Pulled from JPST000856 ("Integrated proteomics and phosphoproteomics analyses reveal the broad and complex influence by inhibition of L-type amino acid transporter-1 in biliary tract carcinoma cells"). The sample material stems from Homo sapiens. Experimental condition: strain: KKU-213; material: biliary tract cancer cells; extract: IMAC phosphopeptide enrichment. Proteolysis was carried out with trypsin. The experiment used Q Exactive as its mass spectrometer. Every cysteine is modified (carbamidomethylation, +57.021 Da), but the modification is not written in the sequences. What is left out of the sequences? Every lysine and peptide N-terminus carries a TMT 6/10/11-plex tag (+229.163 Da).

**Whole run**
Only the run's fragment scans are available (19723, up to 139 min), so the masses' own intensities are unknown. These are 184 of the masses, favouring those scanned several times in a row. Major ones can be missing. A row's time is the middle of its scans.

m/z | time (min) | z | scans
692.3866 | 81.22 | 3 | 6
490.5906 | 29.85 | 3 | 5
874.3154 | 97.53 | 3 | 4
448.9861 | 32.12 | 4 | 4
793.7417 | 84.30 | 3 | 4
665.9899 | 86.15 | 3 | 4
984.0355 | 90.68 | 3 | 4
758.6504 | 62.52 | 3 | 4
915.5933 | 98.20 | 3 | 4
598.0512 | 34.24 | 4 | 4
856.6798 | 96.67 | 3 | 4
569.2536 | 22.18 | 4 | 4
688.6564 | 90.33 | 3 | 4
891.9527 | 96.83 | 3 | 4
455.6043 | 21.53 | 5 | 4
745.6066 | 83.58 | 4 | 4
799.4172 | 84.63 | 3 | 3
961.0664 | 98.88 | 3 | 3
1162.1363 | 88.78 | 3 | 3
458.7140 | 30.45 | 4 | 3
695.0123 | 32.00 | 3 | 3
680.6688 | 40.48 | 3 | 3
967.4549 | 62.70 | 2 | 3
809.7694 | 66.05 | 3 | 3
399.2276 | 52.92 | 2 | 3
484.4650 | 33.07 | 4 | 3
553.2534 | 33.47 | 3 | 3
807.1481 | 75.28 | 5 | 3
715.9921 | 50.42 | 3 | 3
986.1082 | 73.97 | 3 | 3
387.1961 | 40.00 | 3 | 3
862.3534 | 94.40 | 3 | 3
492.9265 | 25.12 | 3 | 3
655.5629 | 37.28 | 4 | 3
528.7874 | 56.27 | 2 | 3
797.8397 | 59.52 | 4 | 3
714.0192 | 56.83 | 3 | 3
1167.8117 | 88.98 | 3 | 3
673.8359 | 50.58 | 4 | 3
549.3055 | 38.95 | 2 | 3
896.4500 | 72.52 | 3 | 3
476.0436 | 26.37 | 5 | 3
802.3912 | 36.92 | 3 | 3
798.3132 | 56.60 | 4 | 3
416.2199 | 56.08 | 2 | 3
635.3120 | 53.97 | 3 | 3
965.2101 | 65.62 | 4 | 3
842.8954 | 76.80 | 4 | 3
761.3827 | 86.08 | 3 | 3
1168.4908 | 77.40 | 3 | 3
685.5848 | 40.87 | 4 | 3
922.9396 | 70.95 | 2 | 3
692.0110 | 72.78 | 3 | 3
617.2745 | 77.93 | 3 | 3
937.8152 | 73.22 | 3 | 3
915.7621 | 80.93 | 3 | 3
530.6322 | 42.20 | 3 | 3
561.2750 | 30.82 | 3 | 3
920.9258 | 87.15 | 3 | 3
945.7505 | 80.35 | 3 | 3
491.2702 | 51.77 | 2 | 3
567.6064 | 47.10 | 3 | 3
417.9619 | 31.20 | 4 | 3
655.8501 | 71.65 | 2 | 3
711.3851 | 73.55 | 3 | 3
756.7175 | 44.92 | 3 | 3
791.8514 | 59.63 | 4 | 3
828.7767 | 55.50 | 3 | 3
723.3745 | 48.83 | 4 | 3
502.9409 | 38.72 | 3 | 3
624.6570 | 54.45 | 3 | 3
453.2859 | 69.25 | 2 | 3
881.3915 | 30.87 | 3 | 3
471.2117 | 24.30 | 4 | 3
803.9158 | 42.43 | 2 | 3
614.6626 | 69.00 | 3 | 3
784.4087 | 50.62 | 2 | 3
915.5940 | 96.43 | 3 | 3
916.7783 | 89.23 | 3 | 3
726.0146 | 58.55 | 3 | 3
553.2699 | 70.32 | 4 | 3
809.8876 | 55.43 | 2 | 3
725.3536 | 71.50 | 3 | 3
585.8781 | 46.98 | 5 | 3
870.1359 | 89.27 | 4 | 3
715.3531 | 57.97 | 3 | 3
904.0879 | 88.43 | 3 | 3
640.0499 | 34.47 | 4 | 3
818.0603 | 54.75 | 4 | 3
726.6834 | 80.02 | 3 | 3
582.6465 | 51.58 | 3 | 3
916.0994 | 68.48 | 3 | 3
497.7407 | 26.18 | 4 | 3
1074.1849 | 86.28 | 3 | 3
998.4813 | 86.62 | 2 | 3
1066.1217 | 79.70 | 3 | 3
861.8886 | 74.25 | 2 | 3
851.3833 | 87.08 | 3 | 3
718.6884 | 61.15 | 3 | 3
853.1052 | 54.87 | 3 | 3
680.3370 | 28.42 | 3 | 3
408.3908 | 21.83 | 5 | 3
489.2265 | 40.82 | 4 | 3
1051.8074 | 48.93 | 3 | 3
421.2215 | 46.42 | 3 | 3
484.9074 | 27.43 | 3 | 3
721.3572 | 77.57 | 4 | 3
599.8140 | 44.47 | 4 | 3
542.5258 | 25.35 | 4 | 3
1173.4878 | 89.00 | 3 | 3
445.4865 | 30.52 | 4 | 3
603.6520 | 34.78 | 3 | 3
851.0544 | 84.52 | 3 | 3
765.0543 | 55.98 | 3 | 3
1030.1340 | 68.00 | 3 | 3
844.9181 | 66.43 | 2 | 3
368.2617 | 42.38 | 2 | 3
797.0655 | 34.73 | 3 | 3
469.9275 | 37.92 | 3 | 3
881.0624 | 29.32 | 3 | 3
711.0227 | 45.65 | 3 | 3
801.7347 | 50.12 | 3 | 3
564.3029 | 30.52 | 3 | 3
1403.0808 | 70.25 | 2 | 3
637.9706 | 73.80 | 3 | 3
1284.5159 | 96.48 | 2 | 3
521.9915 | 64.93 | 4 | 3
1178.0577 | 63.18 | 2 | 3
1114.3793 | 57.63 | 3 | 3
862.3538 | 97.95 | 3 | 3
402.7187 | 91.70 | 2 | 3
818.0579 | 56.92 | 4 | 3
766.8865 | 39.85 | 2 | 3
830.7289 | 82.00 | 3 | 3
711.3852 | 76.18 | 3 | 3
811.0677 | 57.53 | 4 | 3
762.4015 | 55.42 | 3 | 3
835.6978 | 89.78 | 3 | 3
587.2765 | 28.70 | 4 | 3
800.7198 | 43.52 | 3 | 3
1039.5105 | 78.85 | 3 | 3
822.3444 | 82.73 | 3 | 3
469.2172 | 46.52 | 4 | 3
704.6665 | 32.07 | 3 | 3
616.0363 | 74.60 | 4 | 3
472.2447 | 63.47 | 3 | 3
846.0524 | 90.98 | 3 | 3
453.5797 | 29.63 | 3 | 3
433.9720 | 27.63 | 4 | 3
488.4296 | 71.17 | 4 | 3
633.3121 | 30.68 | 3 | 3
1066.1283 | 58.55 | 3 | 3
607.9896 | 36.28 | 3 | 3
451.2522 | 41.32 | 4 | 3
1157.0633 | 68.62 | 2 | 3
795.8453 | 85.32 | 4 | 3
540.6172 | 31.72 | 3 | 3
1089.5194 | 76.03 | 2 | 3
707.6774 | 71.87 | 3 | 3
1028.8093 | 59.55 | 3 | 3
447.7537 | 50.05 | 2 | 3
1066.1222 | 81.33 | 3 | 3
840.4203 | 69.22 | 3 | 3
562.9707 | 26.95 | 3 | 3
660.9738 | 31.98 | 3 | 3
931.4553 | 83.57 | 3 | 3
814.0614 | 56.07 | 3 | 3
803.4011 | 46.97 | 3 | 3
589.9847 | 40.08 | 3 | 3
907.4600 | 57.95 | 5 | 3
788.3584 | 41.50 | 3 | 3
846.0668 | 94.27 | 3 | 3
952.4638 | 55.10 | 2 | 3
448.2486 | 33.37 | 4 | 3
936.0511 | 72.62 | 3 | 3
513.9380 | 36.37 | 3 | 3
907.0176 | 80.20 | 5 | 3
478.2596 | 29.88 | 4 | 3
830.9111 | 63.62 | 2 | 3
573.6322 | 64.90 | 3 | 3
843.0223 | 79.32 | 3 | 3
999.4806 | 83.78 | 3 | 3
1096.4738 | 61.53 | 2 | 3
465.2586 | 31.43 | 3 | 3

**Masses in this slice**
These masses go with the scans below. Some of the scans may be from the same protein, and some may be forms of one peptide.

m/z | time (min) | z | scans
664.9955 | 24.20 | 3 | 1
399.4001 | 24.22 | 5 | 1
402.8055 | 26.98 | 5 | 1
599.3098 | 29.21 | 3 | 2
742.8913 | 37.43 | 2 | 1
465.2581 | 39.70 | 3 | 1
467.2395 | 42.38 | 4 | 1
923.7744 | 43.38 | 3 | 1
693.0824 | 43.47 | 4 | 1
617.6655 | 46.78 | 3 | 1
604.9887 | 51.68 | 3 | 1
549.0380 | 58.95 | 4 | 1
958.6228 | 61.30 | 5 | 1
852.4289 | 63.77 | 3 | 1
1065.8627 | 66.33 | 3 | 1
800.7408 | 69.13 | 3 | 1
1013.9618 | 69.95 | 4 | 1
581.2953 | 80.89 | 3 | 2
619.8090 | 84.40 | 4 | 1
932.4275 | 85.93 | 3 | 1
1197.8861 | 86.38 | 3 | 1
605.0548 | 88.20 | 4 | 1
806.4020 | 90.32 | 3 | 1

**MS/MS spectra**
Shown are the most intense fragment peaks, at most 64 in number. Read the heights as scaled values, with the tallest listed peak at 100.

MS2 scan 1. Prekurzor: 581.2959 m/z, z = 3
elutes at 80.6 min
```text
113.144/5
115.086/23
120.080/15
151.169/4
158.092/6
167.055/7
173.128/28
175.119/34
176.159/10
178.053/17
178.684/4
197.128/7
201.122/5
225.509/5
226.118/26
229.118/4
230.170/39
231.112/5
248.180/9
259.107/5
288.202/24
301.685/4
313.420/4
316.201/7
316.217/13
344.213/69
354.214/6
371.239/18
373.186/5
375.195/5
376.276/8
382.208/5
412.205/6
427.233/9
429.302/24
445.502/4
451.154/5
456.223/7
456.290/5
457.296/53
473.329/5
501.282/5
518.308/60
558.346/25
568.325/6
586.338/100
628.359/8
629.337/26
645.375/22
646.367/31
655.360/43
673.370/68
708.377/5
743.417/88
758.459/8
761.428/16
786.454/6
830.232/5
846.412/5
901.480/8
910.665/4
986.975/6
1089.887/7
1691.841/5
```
Putative IDs:
1. NLESIDPQFT(+79.97)IR (99%)
Annotation: y(1) at 175.119; y(2) at 288.202; b(1) at 344.213; b(2) at 457.296; b(3) at 586.338; b(4) at 673.370; b(5) at 786.454; b(6) at 901.480; y(1)-NH3 at 158.092; y(3)-H3PO4 at 371.239; y(4)-H3PO4 at 518.308; y(5)-H3PO4 at 646.367; y(6)-H3PO4 at 743.417; b(3)-H2O at 568.325; b(4)-H2O at 655.360; a(1) at 316.217; a(2) at 429.302; a(3) at 558.346; a(4) at 645.375; a(5) at 758.459; SI-CO internal at 173.128; SI internal at 201.122; PQ internal at 226.118; ID internal at 229.118; PQF internal at 373.186; imm F at 120.080; cleaved tag at 230.170

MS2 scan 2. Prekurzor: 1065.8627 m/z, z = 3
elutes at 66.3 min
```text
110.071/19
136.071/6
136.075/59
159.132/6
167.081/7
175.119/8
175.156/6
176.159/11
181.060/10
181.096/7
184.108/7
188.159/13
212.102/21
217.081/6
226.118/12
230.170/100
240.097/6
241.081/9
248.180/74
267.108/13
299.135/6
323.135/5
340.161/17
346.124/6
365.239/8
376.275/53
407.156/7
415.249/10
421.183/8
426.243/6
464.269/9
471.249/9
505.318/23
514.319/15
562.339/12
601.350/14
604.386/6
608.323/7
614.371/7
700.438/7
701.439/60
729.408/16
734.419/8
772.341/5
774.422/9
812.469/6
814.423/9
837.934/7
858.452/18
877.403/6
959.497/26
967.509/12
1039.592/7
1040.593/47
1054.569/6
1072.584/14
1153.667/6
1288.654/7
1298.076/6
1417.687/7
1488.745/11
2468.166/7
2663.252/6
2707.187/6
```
Putative IDs:
1. GQVSQETLSEEASS(+79.97)QATLPNQPVEK (40%)
2. GQVSQETLSEEAS(+79.97)SQATLPNQPVEK (35%)
3. GQVSQETLSEEASSQAT(+79.97)LPNQPVEK (20%)
Annotation, assuming the first: y(1) at 376.275; y(2) at 505.318; y(3) at 604.386; y(4) at 701.439; y(7) at 1040.593; y(8) at 1153.667; b(2) at 415.249; b(3) at 514.319; b(4) at 601.350; b(5) at 729.408; b(6) at 858.452; b(7) at 959.497; b(8) at 1072.584; b(10) at 1288.654; b(11) at 1417.687; b(12) at 1488.745; y(5)-NH3 at 812.469; b(8)-H2O at 1054.569; PNQ internal at 340.161; SEE internal at 346.124; cleaved tag at 230.170

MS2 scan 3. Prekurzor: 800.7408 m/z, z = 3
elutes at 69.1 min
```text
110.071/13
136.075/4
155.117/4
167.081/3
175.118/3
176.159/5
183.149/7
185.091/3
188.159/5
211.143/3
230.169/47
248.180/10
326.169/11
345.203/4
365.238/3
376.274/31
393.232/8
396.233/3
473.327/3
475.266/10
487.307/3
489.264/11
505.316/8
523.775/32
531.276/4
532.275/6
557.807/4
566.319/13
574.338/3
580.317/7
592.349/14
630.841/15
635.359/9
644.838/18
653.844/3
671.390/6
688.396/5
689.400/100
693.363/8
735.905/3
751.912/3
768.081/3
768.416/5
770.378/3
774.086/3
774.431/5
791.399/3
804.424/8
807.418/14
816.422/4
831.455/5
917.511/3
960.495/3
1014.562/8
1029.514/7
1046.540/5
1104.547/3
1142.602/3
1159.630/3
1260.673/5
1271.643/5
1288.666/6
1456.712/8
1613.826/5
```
Putative IDs:
1. YLERGES(+79.97)IEPLDPSEK (99%)
Annotation: y(1) at 376.274; y(2) at 505.316; y(3) at 592.349; y(4) at 689.400; y(4)^2 at 345.203; y(5) at 804.424; y(6) at 917.511; y(7) at 1014.562; b(1) at 393.232; b(3) at 635.359; b(4)^2 at 396.233; b(6)^2 at 489.264; y(2)-H2O at 487.307; y(3)-H2O at 574.338; y(4)-H2O at 671.390; b(4)-NH3 at 774.431; b(5)-NH3 at 831.455; b(6)-NH3 at 960.495; b(7)-H3PO4 at 1046.540; b(7)-H3PO4^2 at 523.775; b(8)-H3PO4 at 1159.630; b(8)-H3PO4^2 at 580.317; b(9)-H3PO4 at 1288.666; b(9)-H3PO4^2 at 644.838; b(10)-H3PO4^2 at 693.363; b(12)-H3PO4 at 1613.826; b(12)-H3PO4^2 at 807.418; a(1) at 365.238; precursor-H3PO4^3 at 768.081; PS-H2O internal at 167.081; PL-CO internal at 183.149; PS internal at 185.091; PL internal at 211.143; PLD internal at 326.169; imm Y at 136.075; cleaved tag at 230.169; precursor-H3PO4^3+i at 768.416

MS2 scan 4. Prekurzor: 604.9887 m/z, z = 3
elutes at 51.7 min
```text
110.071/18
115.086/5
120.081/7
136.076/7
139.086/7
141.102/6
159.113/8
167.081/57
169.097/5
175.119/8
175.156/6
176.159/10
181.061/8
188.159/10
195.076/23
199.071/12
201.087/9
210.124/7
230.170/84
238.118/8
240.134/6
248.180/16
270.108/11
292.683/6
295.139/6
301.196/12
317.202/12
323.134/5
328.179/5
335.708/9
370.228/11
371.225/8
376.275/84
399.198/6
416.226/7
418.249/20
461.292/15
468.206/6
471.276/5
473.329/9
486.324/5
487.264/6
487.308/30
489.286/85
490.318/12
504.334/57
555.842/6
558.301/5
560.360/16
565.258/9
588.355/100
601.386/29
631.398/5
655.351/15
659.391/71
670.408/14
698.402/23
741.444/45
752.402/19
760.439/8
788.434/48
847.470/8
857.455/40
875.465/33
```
Putative IDs:
1. STAVAESVAS(+79.97)PQK (99%)
Annotation: y(1) at 376.275; y(2) at 504.334; y(3) at 601.386; y(3)^2 at 301.196; b(1) at 317.202; b(2) at 418.249; b(3) at 489.286; b(4) at 588.355; b(5) at 659.391; b(6) at 788.434; b(7) at 875.465; y(2)-H2O at 486.324; y(2)-NH3 at 487.308; y(3)-NH3^2 at 292.683; y(4)-H3PO4 at 670.408; y(4)-H3PO4^2 at 335.708; y(5)-H3PO4 at 741.444; y(5)-H3PO4^2 at 371.225; b(3)-H2O at 471.276; b(7)-H2O at 857.455; a(3) at 461.292; a(4) at 560.360; a(5) at 631.398; a(6) at 760.439; a(7) at 847.470; AE internal at 201.087; cleaved tag at 230.170

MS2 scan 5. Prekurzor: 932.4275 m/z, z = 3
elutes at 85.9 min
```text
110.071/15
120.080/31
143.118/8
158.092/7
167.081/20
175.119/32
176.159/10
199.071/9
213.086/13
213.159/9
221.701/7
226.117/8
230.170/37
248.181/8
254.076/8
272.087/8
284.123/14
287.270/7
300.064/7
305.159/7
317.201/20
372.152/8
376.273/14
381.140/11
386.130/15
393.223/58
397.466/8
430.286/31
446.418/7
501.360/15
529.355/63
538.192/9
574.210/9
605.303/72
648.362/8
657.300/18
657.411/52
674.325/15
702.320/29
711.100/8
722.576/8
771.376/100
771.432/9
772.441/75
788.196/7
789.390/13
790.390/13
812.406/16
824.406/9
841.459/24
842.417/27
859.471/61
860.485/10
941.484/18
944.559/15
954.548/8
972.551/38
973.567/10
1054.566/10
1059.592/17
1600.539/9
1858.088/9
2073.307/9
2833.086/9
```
Putative IDs:
1. SLVQDSLSTNSS(+79.97)DLVAPS(+79.97)PDAFR (45%)
2. SLVQDSLSTNS(+79.97)SDLVAPS(+79.97)PDAFR (35%)
3. SLVQDSLST(+79.97)NSSDLVAPS(+79.97)PDAFR (20%)
Annotation, assuming the first: y(1) at 175.119; y(3) at 393.223; y(5) at 605.303; b(1) at 317.201; b(2) at 430.286; b(3) at 529.355; b(4) at 657.411; b(5) at 772.441; b(6) at 859.471; b(7) at 972.551; b(8) at 1059.592; y(1)-NH3 at 158.092; y(2)-NH3 at 305.159; y(6)-H3PO4 at 674.325; y(7)-H3PO4 at 771.376; y(8)-H3PO4 at 842.417; y(9)-H3PO4 at 941.484; y(10)-H3PO4 at 1054.566; b(6)-H2O at 841.459; b(7)-H2O at 954.548; a(3) at 501.360; a(7) at 944.559; PD internal at 213.086; LV internal at 213.159; PDA internal at 284.123; imm F at 120.080; cleaved tag at 230.170

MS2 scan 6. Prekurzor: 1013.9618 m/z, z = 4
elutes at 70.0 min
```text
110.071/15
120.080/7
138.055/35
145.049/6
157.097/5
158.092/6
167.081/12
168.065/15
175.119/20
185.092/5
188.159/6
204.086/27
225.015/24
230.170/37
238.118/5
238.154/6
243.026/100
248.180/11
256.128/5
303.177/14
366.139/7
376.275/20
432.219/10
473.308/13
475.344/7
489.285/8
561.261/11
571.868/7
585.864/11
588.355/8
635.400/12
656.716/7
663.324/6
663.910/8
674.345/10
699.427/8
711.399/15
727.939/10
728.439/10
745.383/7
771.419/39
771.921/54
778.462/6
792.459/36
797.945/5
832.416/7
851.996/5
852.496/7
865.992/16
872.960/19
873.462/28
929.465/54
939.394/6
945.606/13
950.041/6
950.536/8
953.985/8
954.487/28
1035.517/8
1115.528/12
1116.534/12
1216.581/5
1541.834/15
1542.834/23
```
Putative IDs:
1. SATVKPGAVGAGEFVS(+79.97)PCES(+79.97)GDNTGEPSALEEQR with an M+1 precursor (65%)
2. SATVKPGAVGAGEFVS(+79.97)PCES(+79.97)GDN(+0.98)TGEPSALEEQR (25%)
Annotation, assuming the first: y(1) at 175.119; y(2) at 303.177; y(3) at 432.219; y(4) at 561.261; y(5) at 674.345; y(6) at 745.383; y(7) at 832.416; y(8) at 929.465; y(10) at 1115.528; y(11) at 1216.581; b(3) at 489.285; b(4) at 588.355; b(5) at 945.606; b(5)^2 at 473.308; b(8)^2 at 585.864; b(9)^2 at 635.400; b(10)^2 at 663.910; b(11)^2 at 699.427; b(12)^2 at 727.939; b(13)^2 at 792.459; b(14)^2 at 865.992; y(1)-NH3 at 158.092; b(16)-H3PO4^2 at 950.041; PSA-H2O internal at 238.118; PSA internal at 256.128; imm F at 120.080; cleaved tag at 230.170; b(12)^2+i at 728.439; b(16)-H3PO4^2+i at 950.536; y(10)+i at 1116.534

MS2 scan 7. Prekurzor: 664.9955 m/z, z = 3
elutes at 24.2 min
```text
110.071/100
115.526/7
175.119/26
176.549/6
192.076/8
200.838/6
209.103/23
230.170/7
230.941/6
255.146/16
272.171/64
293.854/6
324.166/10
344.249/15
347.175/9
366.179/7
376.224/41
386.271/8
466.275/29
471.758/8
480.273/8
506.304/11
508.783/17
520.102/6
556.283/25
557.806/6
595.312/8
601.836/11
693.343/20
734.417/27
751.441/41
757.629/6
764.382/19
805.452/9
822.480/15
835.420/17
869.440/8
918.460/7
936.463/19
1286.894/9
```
Putative IDs:
1. RHLDAHTAAHSQS(+79.97)PR (90%)
2. RHLDAHTAAHS(+79.97)QSPR (5%)
Annotation, assuming the first: y(1) at 175.119; y(2) at 272.171; b(1) at 386.271; b(4) at 751.441; b(4)^2 at 376.224; b(5) at 822.480; b(6)^2 at 480.273; b(9)^2 at 601.836; y(2)-NH3 at 255.146; y(5)-H3PO4 at 556.283; y(6)-H3PO4 at 693.343; y(6)-H3PO4^2 at 347.175; y(7)-H3PO4 at 764.382; y(8)-H3PO4 at 835.420; y(9)-H3PO4 at 936.463; b(2)-NH3 at 506.304; b(4)-NH3 at 734.417; b(5)-NH3 at 805.452; b(6)-NH3^2 at 471.758; b(8)-NH3^2 at 557.806; AH internal at 209.103; HLD internal at 366.179; imm H at 110.071; cleaved tag at 230.170

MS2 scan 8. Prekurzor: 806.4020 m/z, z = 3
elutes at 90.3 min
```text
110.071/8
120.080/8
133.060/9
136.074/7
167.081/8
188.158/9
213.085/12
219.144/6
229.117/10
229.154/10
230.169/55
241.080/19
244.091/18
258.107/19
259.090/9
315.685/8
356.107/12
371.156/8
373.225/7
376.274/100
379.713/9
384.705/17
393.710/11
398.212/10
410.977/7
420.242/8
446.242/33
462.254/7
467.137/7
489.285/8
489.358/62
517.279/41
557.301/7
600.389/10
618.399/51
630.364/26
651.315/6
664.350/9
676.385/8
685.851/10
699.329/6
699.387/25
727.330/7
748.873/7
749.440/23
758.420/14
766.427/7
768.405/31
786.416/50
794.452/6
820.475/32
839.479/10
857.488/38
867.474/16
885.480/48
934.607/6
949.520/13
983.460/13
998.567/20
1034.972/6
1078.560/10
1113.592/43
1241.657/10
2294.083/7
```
Putative IDs:
1. SEALS(+79.97)SVLDQEEAMEIK (80%)
2. SEALSS(+79.97)VLDQEEAMEIK (20%)
Annotation, assuming the first: y(1) at 376.274; y(2) at 489.358; y(3) at 618.399; y(4) at 749.440; y(5) at 820.475; y(6) at 949.520; y(7) at 1078.560; b(2) at 446.242; b(3) at 517.279; b(4) at 630.364; b(7) at 983.460; y(3)-H2O at 600.389; b(5)-H3PO4 at 699.387; b(6)-H3PO4 at 786.416; b(7)-H3PO4 at 885.480; b(8)-H3PO4 at 998.567; b(9)-H3PO4 at 1113.592; b(10)-H3PO4 at 1241.657; a(3) at 489.285; LD internal at 229.117; EE-H2O internal at 241.080; DQ internal at 244.091; QE internal at 258.107; EE internal at 259.090; cleaved tag at 230.169

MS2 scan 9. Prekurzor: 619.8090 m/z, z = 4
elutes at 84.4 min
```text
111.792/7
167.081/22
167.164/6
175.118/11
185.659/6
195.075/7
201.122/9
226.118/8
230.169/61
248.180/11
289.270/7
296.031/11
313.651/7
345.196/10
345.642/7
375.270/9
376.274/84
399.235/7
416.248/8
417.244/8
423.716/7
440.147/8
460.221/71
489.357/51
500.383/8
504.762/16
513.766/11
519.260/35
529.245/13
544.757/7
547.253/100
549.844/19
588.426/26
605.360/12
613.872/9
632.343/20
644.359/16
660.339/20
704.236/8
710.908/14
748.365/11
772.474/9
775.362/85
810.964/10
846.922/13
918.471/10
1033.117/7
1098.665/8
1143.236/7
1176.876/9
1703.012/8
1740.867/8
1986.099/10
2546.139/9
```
Putative IDs:
1. DDSLDLS(+79.97)PQGRLS(+79.97)DVLK (99%)
Annotation: y(1) at 376.274; y(2) at 489.357; y(3) at 588.426; b(1) at 345.196; b(2) at 460.221; b(3) at 547.253; b(4) at 660.339; b(5) at 775.362; y(5)-H3PO4 at 772.474; y(8)-H3PO4^2 at 549.844; y(9)-H3PO4^2 at 613.872; b(3)-H2O at 529.245; a(3) at 519.260; a(4) at 632.343; SL internal at 201.122; PQ internal at 226.118; cleaved tag at 230.169

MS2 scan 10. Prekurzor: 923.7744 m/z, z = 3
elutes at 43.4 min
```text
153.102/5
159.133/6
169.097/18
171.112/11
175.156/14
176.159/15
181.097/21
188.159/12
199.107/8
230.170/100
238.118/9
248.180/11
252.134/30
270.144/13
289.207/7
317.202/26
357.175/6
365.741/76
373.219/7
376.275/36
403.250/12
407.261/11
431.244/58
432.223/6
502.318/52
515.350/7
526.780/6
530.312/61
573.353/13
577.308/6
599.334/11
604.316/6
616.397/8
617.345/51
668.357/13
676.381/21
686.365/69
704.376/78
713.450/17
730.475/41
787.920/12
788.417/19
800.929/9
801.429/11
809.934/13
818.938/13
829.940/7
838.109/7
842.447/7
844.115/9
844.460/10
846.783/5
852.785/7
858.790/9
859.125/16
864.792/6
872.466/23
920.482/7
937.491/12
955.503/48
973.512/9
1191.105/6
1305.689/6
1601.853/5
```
Putative IDs:
1. SNVSSPAT(+79.97)PTASSSSSTT(+79.97)PTRK (55%)
2. SNVSSPAT(+79.97)PTAS(+79.97)SSSSTTPTRK (5%)
3. SNVSSPAT(+79.97)PTASS(+79.97)SSSTTPTRK (5%)
4. SNVSSPAT(+79.97)PTASSS(+79.97)SSTTPTRK (5%)
Annotation, assuming the first: y(1) at 376.275; y(4) at 730.475; y(4)^2 at 365.741; b(1) at 317.202; b(2) at 431.244; b(3) at 530.312; b(4) at 617.345; b(5) at 704.376; b(6) at 801.429; b(7) at 872.466; y(2)-NH3 at 515.350; y(3)-NH3 at 616.397; y(4)-NH3 at 713.450; y(5)-H3PO4^2 at 407.261; y(14)-H3PO4^2 at 809.934; b(4)-H2O at 599.334; b(5)-H2O at 686.365; b(8)-H3PO4 at 955.503; a(1) at 289.207; a(2) at 403.250; a(3) at 502.318; a(5) at 676.381; PA internal at 169.097; PT-CO internal at 171.112; PT-H2O internal at 181.097; PT internal at 199.107; PTA-H2O internal at 252.134; PTA internal at 270.144; PTAS internal at 357.175; cleaved tag at 230.170

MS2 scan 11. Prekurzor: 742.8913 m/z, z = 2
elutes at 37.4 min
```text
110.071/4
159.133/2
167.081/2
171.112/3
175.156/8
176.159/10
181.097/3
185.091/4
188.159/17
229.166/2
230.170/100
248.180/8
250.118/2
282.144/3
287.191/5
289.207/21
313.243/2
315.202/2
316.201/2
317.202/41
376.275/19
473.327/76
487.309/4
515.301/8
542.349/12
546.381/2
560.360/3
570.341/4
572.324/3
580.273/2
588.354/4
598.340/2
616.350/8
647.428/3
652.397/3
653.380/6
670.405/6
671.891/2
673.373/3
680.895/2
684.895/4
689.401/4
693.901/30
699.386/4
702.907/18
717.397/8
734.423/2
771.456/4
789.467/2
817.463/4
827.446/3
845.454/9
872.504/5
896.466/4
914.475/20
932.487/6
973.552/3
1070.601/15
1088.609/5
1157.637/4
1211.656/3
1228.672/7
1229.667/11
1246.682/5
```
Putative IDs:
1. SPTTTQS(+79.97)PK (99%)
Annotation: y(1) at 376.275; y(2) at 473.327; b(1) at 317.202; b(3) at 515.301; b(4) at 616.350; b(5) at 717.397; b(6) at 845.454; y(3)-H3PO4 at 542.349; y(4)-H3PO4 at 670.405; y(5)-H3PO4 at 771.456; y(6)-H3PO4 at 872.504; y(7)-H3PO4 at 973.552; y(8)-H3PO4 at 1070.601; b(4)-H2O at 598.340; b(5)-H2O at 699.386; b(6)-H2O at 827.446; b(7)-H3PO4 at 914.475; a(1) at 289.207; a(3) at 487.309; a(4) at 588.354; a(5) at 689.401; a(6) at 817.463; precursor-H3PO4^2 at 693.901; cleaved tag at 230.170

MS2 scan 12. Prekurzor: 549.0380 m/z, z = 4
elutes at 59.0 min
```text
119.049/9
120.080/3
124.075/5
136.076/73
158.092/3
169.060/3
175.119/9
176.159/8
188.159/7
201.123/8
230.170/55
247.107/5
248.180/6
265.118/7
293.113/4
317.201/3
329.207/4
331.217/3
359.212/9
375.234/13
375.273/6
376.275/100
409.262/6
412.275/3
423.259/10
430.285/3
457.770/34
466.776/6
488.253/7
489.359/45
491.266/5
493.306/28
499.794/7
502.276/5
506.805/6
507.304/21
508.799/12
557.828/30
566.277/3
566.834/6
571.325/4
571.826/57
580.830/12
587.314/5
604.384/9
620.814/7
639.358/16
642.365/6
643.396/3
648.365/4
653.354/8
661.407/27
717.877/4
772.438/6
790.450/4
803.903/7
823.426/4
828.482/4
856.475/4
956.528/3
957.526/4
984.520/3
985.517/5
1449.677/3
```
Putative IDs:
1. EEKS(+79.97)VEYEGDLK (99%)
Annotation: y(1) at 376.275; y(2) at 489.359; y(3) at 604.384; y(4) at 661.407; y(5) at 790.450; b(1) at 359.212; b(2) at 488.253; b(3)^2 at 423.259; b(6)^2 at 620.814; y(4)-H2O at 643.396; y(5)-H2O at 772.438; b(3)-NH3 at 828.482; b(4)-H3PO4^2 at 457.770; b(5)-H3PO4^2 at 507.304; b(6)-H3PO4^2 at 571.826; b(7)-H3PO4^2 at 653.354; b(8)-H3PO4^2 at 717.877; b(10)-H3PO4^2 at 803.903; a(1) at 331.217; EY-CO internal at 265.118; EY internal at 293.113; imm Y at 136.076; cleaved tag at 230.170

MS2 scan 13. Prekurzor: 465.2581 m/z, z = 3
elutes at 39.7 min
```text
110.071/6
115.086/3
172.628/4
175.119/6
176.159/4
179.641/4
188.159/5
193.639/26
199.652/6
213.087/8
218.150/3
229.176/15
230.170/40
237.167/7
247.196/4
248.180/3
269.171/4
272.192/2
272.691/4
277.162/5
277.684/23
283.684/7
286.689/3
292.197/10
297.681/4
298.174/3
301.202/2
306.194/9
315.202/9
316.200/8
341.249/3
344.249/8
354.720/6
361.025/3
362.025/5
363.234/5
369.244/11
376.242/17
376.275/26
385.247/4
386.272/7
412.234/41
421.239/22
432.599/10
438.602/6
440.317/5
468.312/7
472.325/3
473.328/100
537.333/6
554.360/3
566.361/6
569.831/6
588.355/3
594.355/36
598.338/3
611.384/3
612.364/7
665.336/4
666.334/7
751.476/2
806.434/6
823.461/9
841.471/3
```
Putative IDs:
1. MRASMDPK (65%)
2. RMASMDPK (25%)
Annotation, assuming the first: y(1) at 376.275; y(2) at 473.328; y(2)^2 at 237.167; cleaved tag at 230.170

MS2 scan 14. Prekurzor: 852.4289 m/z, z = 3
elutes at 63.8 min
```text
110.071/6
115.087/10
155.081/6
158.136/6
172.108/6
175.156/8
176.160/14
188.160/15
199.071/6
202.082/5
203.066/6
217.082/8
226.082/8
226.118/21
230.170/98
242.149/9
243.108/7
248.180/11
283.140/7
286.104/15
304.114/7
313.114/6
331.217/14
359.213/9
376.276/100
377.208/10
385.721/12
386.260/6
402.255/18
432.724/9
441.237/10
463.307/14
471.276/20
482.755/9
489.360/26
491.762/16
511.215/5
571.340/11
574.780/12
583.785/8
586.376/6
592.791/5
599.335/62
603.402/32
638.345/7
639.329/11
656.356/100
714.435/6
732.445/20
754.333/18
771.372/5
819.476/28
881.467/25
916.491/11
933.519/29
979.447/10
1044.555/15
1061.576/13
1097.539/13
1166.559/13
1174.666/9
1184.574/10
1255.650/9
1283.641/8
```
Putative IDs:
1. TAS(+79.97)QGPQTDSVIQNSENIK (99%)
Annotation: y(1) at 376.276; y(2) at 489.360; y(3) at 603.402; y(4) at 732.445; y(5) at 819.476; y(6) at 933.519; y(7) at 1061.576; y(8) at 1174.666; b(1) at 331.217; b(2) at 402.255; b(5) at 754.333; b(7) at 979.447; y(3)-NH3 at 586.376; y(4)-H2O at 714.435; y(6)-NH3 at 916.491; y(7)-NH3 at 1044.555; b(3)-H3PO4 at 471.276; b(4)-H3PO4 at 599.335; b(5)-H3PO4 at 656.356; b(7)-H3PO4 at 881.467; b(9)-H3PO4 at 1097.539; b(10)-H3PO4 at 1184.574; b(11)-H3PO4 at 1283.641; GP internal at 155.081; TD-H2O internal at 199.071; NS internal at 202.082; DS internal at 203.066; TD internal at 217.082; PQ internal at 226.118; IQ internal at 242.149; QN internal at 243.108; QGP internal at 283.140; TDS-H2O internal at 286.104; TDS internal at 304.114; cleaved tag at 230.170

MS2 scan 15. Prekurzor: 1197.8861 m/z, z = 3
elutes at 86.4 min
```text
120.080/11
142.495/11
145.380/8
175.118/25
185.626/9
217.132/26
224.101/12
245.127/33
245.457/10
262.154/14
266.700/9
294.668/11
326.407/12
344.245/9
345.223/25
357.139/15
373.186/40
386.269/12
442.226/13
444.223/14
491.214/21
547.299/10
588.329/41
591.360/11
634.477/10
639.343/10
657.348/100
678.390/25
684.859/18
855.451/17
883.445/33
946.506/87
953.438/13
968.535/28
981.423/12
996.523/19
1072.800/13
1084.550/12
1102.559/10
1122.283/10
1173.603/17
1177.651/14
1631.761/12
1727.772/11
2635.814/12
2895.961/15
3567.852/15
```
Putative IDs:
1. RSDS(+79.97)PEIPFQAAAGPSDGLDASS(+79.97)PGNSFVGLR (80%)
2. RSDS(+79.97)PEIPFQAAAGPSDGLDAS(+79.97)SPGNSFVGLR (10%)
Annotation, assuming the first: y(1) at 175.118; y(3) at 345.223; y(5) at 591.360; y(6) at 678.390; y(9) at 946.506; b(1) at 386.269; b(3) at 588.329; b(3)^2 at 294.668; b(6) at 981.423; b(6)^2 at 491.214; y(11)-H3PO4 at 1102.559; y(12)-H3PO4 at 1173.603; b(4)-H3PO4 at 657.348; b(6)-H3PO4 at 883.445; b(6)-H3PO4^2 at 442.226; b(7)-H3PO4 at 996.523; b(8)-H3PO4^2 at 547.299; b(10)-H3PO4^2 at 684.859; PF-CO internal at 217.132; PF internal at 245.127; GPSD internal at 357.139; PFQ internal at 373.186; PFQA internal at 444.223; imm F at 120.080

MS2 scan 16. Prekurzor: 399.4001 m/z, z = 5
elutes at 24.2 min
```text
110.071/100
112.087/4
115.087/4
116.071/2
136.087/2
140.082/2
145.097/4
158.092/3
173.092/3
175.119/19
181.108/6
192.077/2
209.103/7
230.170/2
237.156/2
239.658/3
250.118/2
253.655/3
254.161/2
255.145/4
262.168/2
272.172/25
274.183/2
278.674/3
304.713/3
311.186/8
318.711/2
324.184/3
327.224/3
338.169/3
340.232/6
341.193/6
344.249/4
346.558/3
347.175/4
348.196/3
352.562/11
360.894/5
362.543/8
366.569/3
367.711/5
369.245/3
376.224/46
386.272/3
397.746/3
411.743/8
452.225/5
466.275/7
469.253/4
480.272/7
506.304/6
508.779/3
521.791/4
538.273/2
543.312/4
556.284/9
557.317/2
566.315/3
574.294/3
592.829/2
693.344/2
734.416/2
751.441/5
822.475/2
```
The same neutral mass as scan 7, at another charge and at about the same time. The peaks in common include scan 7's b(1), b(4), b(4)^2, b(5), b(6)^2, y(1) and y(2).
Putative IDs:
1. RHLDAHTAAHSQS(+79.97)PR (95%)
Annotation: y(1) at 175.119; y(2) at 272.172; b(1) at 386.272; b(2)^2 at 262.168; b(3)^2 at 318.711; b(4) at 751.441; b(4)^2 at 376.224; b(5) at 822.475; b(5)^2 at 411.743; b(6)^2 at 480.272; b(8)^2 at 566.315; y(1)-NH3 at 158.092; y(2)-H2O at 254.161; y(2)-NH3 at 255.145; y(3)-H3PO4 at 341.193; y(4)-H3PO4 at 469.253; y(5)-H3PO4 at 556.284; y(6)-H3PO4 at 693.344; y(6)-H3PO4^2 at 347.175; b(2)-NH3 at 506.304; b(2)-NH3^2 at 253.655; b(4)-NH3 at 734.416; b(4)-NH3^2 at 367.711; b(7)-H2O^2 at 521.791; b(9)-H2O^2 at 592.829; TA-CO internal at 145.097; TA internal at 173.092; AH-CO internal at 181.108; AH internal at 209.103; imm H at 110.071; imm R-NH3 at 112.087; cleaved tag at 230.170

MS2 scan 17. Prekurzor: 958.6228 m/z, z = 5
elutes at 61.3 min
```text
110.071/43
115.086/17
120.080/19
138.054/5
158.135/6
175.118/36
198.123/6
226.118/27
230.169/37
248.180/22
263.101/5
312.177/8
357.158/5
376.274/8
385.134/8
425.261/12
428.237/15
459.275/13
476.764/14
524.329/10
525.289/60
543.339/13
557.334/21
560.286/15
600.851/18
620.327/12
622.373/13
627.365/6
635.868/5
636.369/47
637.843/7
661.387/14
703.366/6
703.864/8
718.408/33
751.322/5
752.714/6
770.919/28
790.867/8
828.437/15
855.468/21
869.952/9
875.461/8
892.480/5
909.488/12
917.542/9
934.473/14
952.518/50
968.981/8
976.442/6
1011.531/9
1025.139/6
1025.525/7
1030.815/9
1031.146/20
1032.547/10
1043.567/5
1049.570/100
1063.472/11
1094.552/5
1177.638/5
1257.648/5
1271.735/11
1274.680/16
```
Putative IDs:
1. GSGEKPVSAPGDDT(+79.97)ES(+79.97)LHS(+79.97)QGEEEFDMPQPPHGHVLHR (95%)
Annotation: y(1) at 175.118; y(2) at 312.177; y(3) at 425.261; y(4) at 524.329; y(5) at 661.387; y(6) at 718.408; y(7) at 855.468; y(7)^2 at 428.237; y(8) at 952.518; y(8)^2 at 476.764; y(9) at 1049.570; y(9)^2 at 525.289; y(10) at 1177.638; y(11) at 1274.680; y(11)^2 at 637.843; y(12)^2 at 703.366; b(4) at 560.286; b(5) at 917.542; b(5)^2 at 459.275; b(7)^2 at 557.334; b(8)^2 at 600.851; b(9) at 1271.735; b(9)^2 at 636.369; b(12)^2 at 770.919; b(13)^2 at 828.437; y(9)-NH3 at 1032.547; y(11)-NH3 at 1257.648; b(9)-H2O^2 at 627.365; b(14)-H3PO4^2 at 869.952; b(15)-H3PO4^2 at 934.473; PQ-CO internal at 198.123; PQ internal at 226.118; FD internal at 263.101; MPQ internal at 357.158; PGDD internal at 385.134; imm H at 110.071; imm F at 120.080; cleaved tag at 230.169; y(12)^2+i at 703.864

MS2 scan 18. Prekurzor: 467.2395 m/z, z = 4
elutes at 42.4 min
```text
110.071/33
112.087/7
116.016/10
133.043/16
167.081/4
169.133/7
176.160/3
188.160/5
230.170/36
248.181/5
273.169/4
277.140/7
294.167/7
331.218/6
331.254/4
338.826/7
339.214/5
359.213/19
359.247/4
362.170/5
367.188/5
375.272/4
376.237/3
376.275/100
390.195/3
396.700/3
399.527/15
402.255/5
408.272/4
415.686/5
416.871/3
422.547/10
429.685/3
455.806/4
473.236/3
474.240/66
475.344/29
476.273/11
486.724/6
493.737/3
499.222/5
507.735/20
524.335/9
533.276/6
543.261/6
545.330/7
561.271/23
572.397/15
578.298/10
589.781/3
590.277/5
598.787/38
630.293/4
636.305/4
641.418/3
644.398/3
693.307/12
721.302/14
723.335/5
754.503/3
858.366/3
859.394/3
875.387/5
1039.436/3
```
Putative IDs:
1. EDSCHRLS(+79.97)PVK (99%)
Annotation: y(1) at 376.275; y(2) at 475.344; y(3) at 572.397; b(1) at 359.213; b(2) at 474.240; b(3) at 561.271; b(4) at 721.302; b(5) at 858.366; b(5)^2 at 429.685; b(6)^2 at 507.735; b(6)^3 at 338.826; y(1)-NH3 at 359.247; y(4)-H3PO4 at 641.418; y(5)-H3PO4 at 754.503; y(6)-H3PO4^2 at 455.806; y(7)-H3PO4^2 at 524.335; b(3)-H2O at 543.261; b(6)-NH3^2 at 499.222; b(8)-H3PO4^2 at 598.787; a(1) at 331.218; a(3) at 533.276; a(4) at 693.307; HR internal at 294.167; imm H at 110.071; imm R-NH3 at 112.087; imm C(cam) at 133.043; cleaved tag at 230.170

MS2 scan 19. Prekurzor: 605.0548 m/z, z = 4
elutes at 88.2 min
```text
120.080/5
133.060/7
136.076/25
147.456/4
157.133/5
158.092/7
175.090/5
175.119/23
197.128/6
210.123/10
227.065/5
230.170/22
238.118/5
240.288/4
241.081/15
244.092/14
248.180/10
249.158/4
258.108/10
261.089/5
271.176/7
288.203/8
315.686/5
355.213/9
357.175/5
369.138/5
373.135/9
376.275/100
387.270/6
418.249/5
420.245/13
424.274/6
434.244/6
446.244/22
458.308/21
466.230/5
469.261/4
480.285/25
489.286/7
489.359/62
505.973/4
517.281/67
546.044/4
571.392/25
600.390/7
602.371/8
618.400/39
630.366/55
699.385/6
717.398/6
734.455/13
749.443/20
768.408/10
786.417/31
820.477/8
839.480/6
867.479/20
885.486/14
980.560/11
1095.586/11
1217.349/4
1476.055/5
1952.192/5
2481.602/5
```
Putative IDs:
1. SEALSS(+79.97)VLDQEEAMEIK (95%)
Annotation: y(1) at 376.275; y(2) at 489.359; y(3) at 618.400; y(4) at 749.443; y(5) at 820.477; b(2) at 446.244; b(3) at 517.281; b(4) at 630.366; b(5) at 717.398; y(3)-H2O at 600.390; b(5)-H2O at 699.385; b(6)-H3PO4 at 786.417; b(7)-H3PO4 at 885.486; a(2) at 418.249; a(3) at 489.286; a(4) at 602.371; DQ internal at 244.092; QE internal at 258.108; ME internal at 261.089; LDQ internal at 357.175; DQE internal at 373.135; cleaved tag at 230.170

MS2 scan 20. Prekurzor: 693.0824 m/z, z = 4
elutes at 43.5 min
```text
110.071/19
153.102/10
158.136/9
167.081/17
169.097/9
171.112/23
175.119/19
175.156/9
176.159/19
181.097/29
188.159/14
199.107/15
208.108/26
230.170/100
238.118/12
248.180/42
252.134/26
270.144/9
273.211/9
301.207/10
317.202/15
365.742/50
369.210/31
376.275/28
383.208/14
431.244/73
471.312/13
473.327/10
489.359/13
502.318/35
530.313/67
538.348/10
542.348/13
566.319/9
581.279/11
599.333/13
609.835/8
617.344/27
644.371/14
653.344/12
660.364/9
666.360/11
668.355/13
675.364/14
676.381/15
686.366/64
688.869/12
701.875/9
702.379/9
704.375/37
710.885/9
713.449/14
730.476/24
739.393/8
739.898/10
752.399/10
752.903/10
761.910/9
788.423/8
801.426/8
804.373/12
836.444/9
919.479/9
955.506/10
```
Putative IDs:
1. SNVSSPAT(+79.97)PTASS(+79.97)SSSTTPTRK (25%)
2. SNVSSPAT(+79.97)PTAS(+79.97)SSSSTTPTRK (20%)
3. SNVSSPAT(+79.97)PTASSS(+79.97)SSTTPTRK (20%)
4. SNVSSPAT(+79.97)PTASSSS(+79.97)STTPTRK (10%)
Annotation, assuming the first: y(1) at 376.275; y(4) at 730.476; y(4)^2 at 365.742; b(1) at 317.202; b(2) at 431.244; b(3) at 530.313; b(4) at 617.344; b(5) at 704.375; b(6) at 801.426; y(4)-NH3 at 713.449; y(11)-H3PO4^2 at 675.364; y(12)-H3PO4^2 at 710.885; b(4)-H2O at 599.333; b(5)-H2O at 686.366; b(8)-H3PO4 at 955.506; a(3) at 502.318; a(5) at 676.381; PTA-H2O internal at 252.134; PTA internal at 270.144; cleaved tag at 230.170

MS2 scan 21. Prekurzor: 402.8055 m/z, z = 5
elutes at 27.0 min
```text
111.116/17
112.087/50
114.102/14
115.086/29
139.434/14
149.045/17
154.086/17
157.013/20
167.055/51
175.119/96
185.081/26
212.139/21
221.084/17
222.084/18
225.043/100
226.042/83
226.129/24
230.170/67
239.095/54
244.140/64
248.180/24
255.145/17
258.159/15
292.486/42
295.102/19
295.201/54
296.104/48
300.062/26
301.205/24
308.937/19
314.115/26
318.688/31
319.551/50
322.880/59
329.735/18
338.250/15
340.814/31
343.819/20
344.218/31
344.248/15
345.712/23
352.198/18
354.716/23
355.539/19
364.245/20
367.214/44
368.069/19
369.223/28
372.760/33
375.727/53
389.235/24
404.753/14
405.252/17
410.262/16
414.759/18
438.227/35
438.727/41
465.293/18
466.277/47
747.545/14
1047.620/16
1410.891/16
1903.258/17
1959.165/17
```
Putative IDs: no reliable match

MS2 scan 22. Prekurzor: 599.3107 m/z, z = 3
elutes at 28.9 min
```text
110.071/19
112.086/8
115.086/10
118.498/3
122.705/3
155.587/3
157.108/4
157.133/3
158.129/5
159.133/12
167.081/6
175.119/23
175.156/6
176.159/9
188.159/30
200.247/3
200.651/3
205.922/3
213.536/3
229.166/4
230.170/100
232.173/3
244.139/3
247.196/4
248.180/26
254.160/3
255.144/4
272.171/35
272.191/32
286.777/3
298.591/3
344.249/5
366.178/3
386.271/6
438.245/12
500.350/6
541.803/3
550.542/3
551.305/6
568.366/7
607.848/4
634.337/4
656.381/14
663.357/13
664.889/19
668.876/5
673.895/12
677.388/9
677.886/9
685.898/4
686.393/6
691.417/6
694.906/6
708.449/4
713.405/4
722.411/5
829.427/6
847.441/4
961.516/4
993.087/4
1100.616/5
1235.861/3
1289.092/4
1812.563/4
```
Putative IDs: no confident match

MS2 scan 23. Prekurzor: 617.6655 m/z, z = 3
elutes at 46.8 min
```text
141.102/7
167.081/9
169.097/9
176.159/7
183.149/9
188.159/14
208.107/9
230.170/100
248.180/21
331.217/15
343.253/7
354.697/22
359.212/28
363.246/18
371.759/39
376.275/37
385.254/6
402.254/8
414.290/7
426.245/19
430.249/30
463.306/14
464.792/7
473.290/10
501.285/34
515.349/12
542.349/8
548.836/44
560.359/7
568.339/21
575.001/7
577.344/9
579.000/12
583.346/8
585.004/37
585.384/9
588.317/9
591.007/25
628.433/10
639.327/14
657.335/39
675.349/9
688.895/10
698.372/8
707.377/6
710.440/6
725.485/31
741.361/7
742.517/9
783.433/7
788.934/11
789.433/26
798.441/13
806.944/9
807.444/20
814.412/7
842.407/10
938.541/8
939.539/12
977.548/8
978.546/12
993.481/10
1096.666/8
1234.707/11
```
Putative IDs:
1. EAASS(+79.97)PAGEPLRK (99%)
Annotation: y(1) at 376.275; y(4) at 742.517; y(4)^2 at 371.759; y(6)^2 at 464.792; y(8) at 1096.666; y(8)^2 at 548.836; b(1) at 359.212; b(2) at 430.249; b(3) at 501.285; b(4) at 588.317; y(2)-NH3 at 515.349; y(3)-NH3 at 628.433; y(4)-NH3 at 725.485; y(4)-NH3^2 at 363.246; y(9)-H3PO4^2 at 583.346; b(5)-H3PO4 at 657.335; a(1) at 331.217; a(2) at 402.254; a(3) at 473.290; precursor-H3PO4^3 at 585.004; PA-CO internal at 141.102; PA internal at 169.097; cleaved tag at 230.170

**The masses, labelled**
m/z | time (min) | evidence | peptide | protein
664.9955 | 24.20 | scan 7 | RHLDAHTAAHSQS(+79.97)PR (site uncertain) | SUN1
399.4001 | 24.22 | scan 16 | RHLDAHTAAHSQS(+79.97)PR | SUN1
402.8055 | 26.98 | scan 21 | unknown | -
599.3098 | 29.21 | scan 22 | unknown | -
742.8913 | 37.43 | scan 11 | SPTTTQS(+79.97)PK | TRIP12
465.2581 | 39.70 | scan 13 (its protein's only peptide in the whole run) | MRASMDPK (uncertain) | DNTTIP2, if the peptide is right (rests on one peptide)
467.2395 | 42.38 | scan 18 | EDSCHRLS(+79.97)PVK | LRCH1
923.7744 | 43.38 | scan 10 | SNVSSPAT(+79.97)PTASSSSSTT(+79.97)PTRK (uncertain) | TP53BP1, if the peptide is right
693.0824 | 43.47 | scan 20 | SNVSSPAT(+79.97)PTASS(+79.97)SSSTTPTRK (only a guess) | TP53BP1, if the peptide is right
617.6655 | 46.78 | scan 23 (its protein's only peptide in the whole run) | EAASS(+79.97)PAGEPLRK | SIRT1 (rests on one peptide)
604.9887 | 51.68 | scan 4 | STAVAESVAS(+79.97)PQK | TP53BP1
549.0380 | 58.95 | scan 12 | EEKS(+79.97)VEYEGDLK | TP53BP1
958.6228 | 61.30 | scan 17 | GSGEKPVSAPGDDT(+79.97)ES(+79.97)LHS(+79.97)QGEEEFDMPQPPHGHVLHR | TP53BP1
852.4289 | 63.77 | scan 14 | TAS(+79.97)QGPQTDSVIQNSENIK | ARHGEF12
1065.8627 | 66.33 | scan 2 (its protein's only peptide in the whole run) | GQVSQETLSEEASS(+79.97)QATLPNQPVEK (site uncertain) | FANCI (rests on one peptide)
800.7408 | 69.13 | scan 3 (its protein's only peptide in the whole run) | YLERGES(+79.97)IEPLDPSEK | ERBB3 (rests on one peptide)
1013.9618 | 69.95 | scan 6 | SATVKPGAVGAGEFVS(+79.97)PCES(+79.97)GDNTGEPSALEEQR with an M+1 precursor (uncertain) | TP53BP1
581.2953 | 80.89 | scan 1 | NLESIDPQFT(+79.97)IR | LRCH1
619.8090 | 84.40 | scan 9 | DDSLDLS(+79.97)PQGRLS(+79.97)DVLK | TRIP12
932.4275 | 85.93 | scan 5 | SLVQDSLSTNSS(+79.97)DLVAPS(+79.97)PDAFR (site uncertain) | TP53BP1
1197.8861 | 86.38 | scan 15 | RSDS(+79.97)PEIPFQAAAGPSDGLDASS(+79.97)PGNSFVGLR (site uncertain) | TP53BP1
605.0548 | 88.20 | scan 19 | SEALSS(+79.97)VLDQEEAMEIK | TP53BP1
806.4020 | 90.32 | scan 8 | SEALS(+79.97)SVLDQEEAMEIK (site uncertain) | TP53BP1

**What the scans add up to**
- Scans 1 and 18: 2 peptides of Leucine-rich repeat and calponin homology domain-containing protein 1 (LRCH1, Q9Y2L9). These scans cover residues 363-373 and 559-570 of its 728 residues.
- Scans 4, 5, 6, 8, 12, 15, 17 and 19: 7 peptides of TP53-binding protein 1 (TP53BP1, Q12888). These scans cover residues 349-371, 635-651, 806-817, 1019-1031, 1201-1238, 1459-1490 and 1686-1719 of its 1972 residues. Scans 10 and 20 may belong here too.
- Scans 9 and 11: 2 peptides of E3 ubiquitin-protein ligase TRIP12 (TRIP12, Q14669). These scans cover residues 985-1001 and 1030-1038 of its 1992 residues.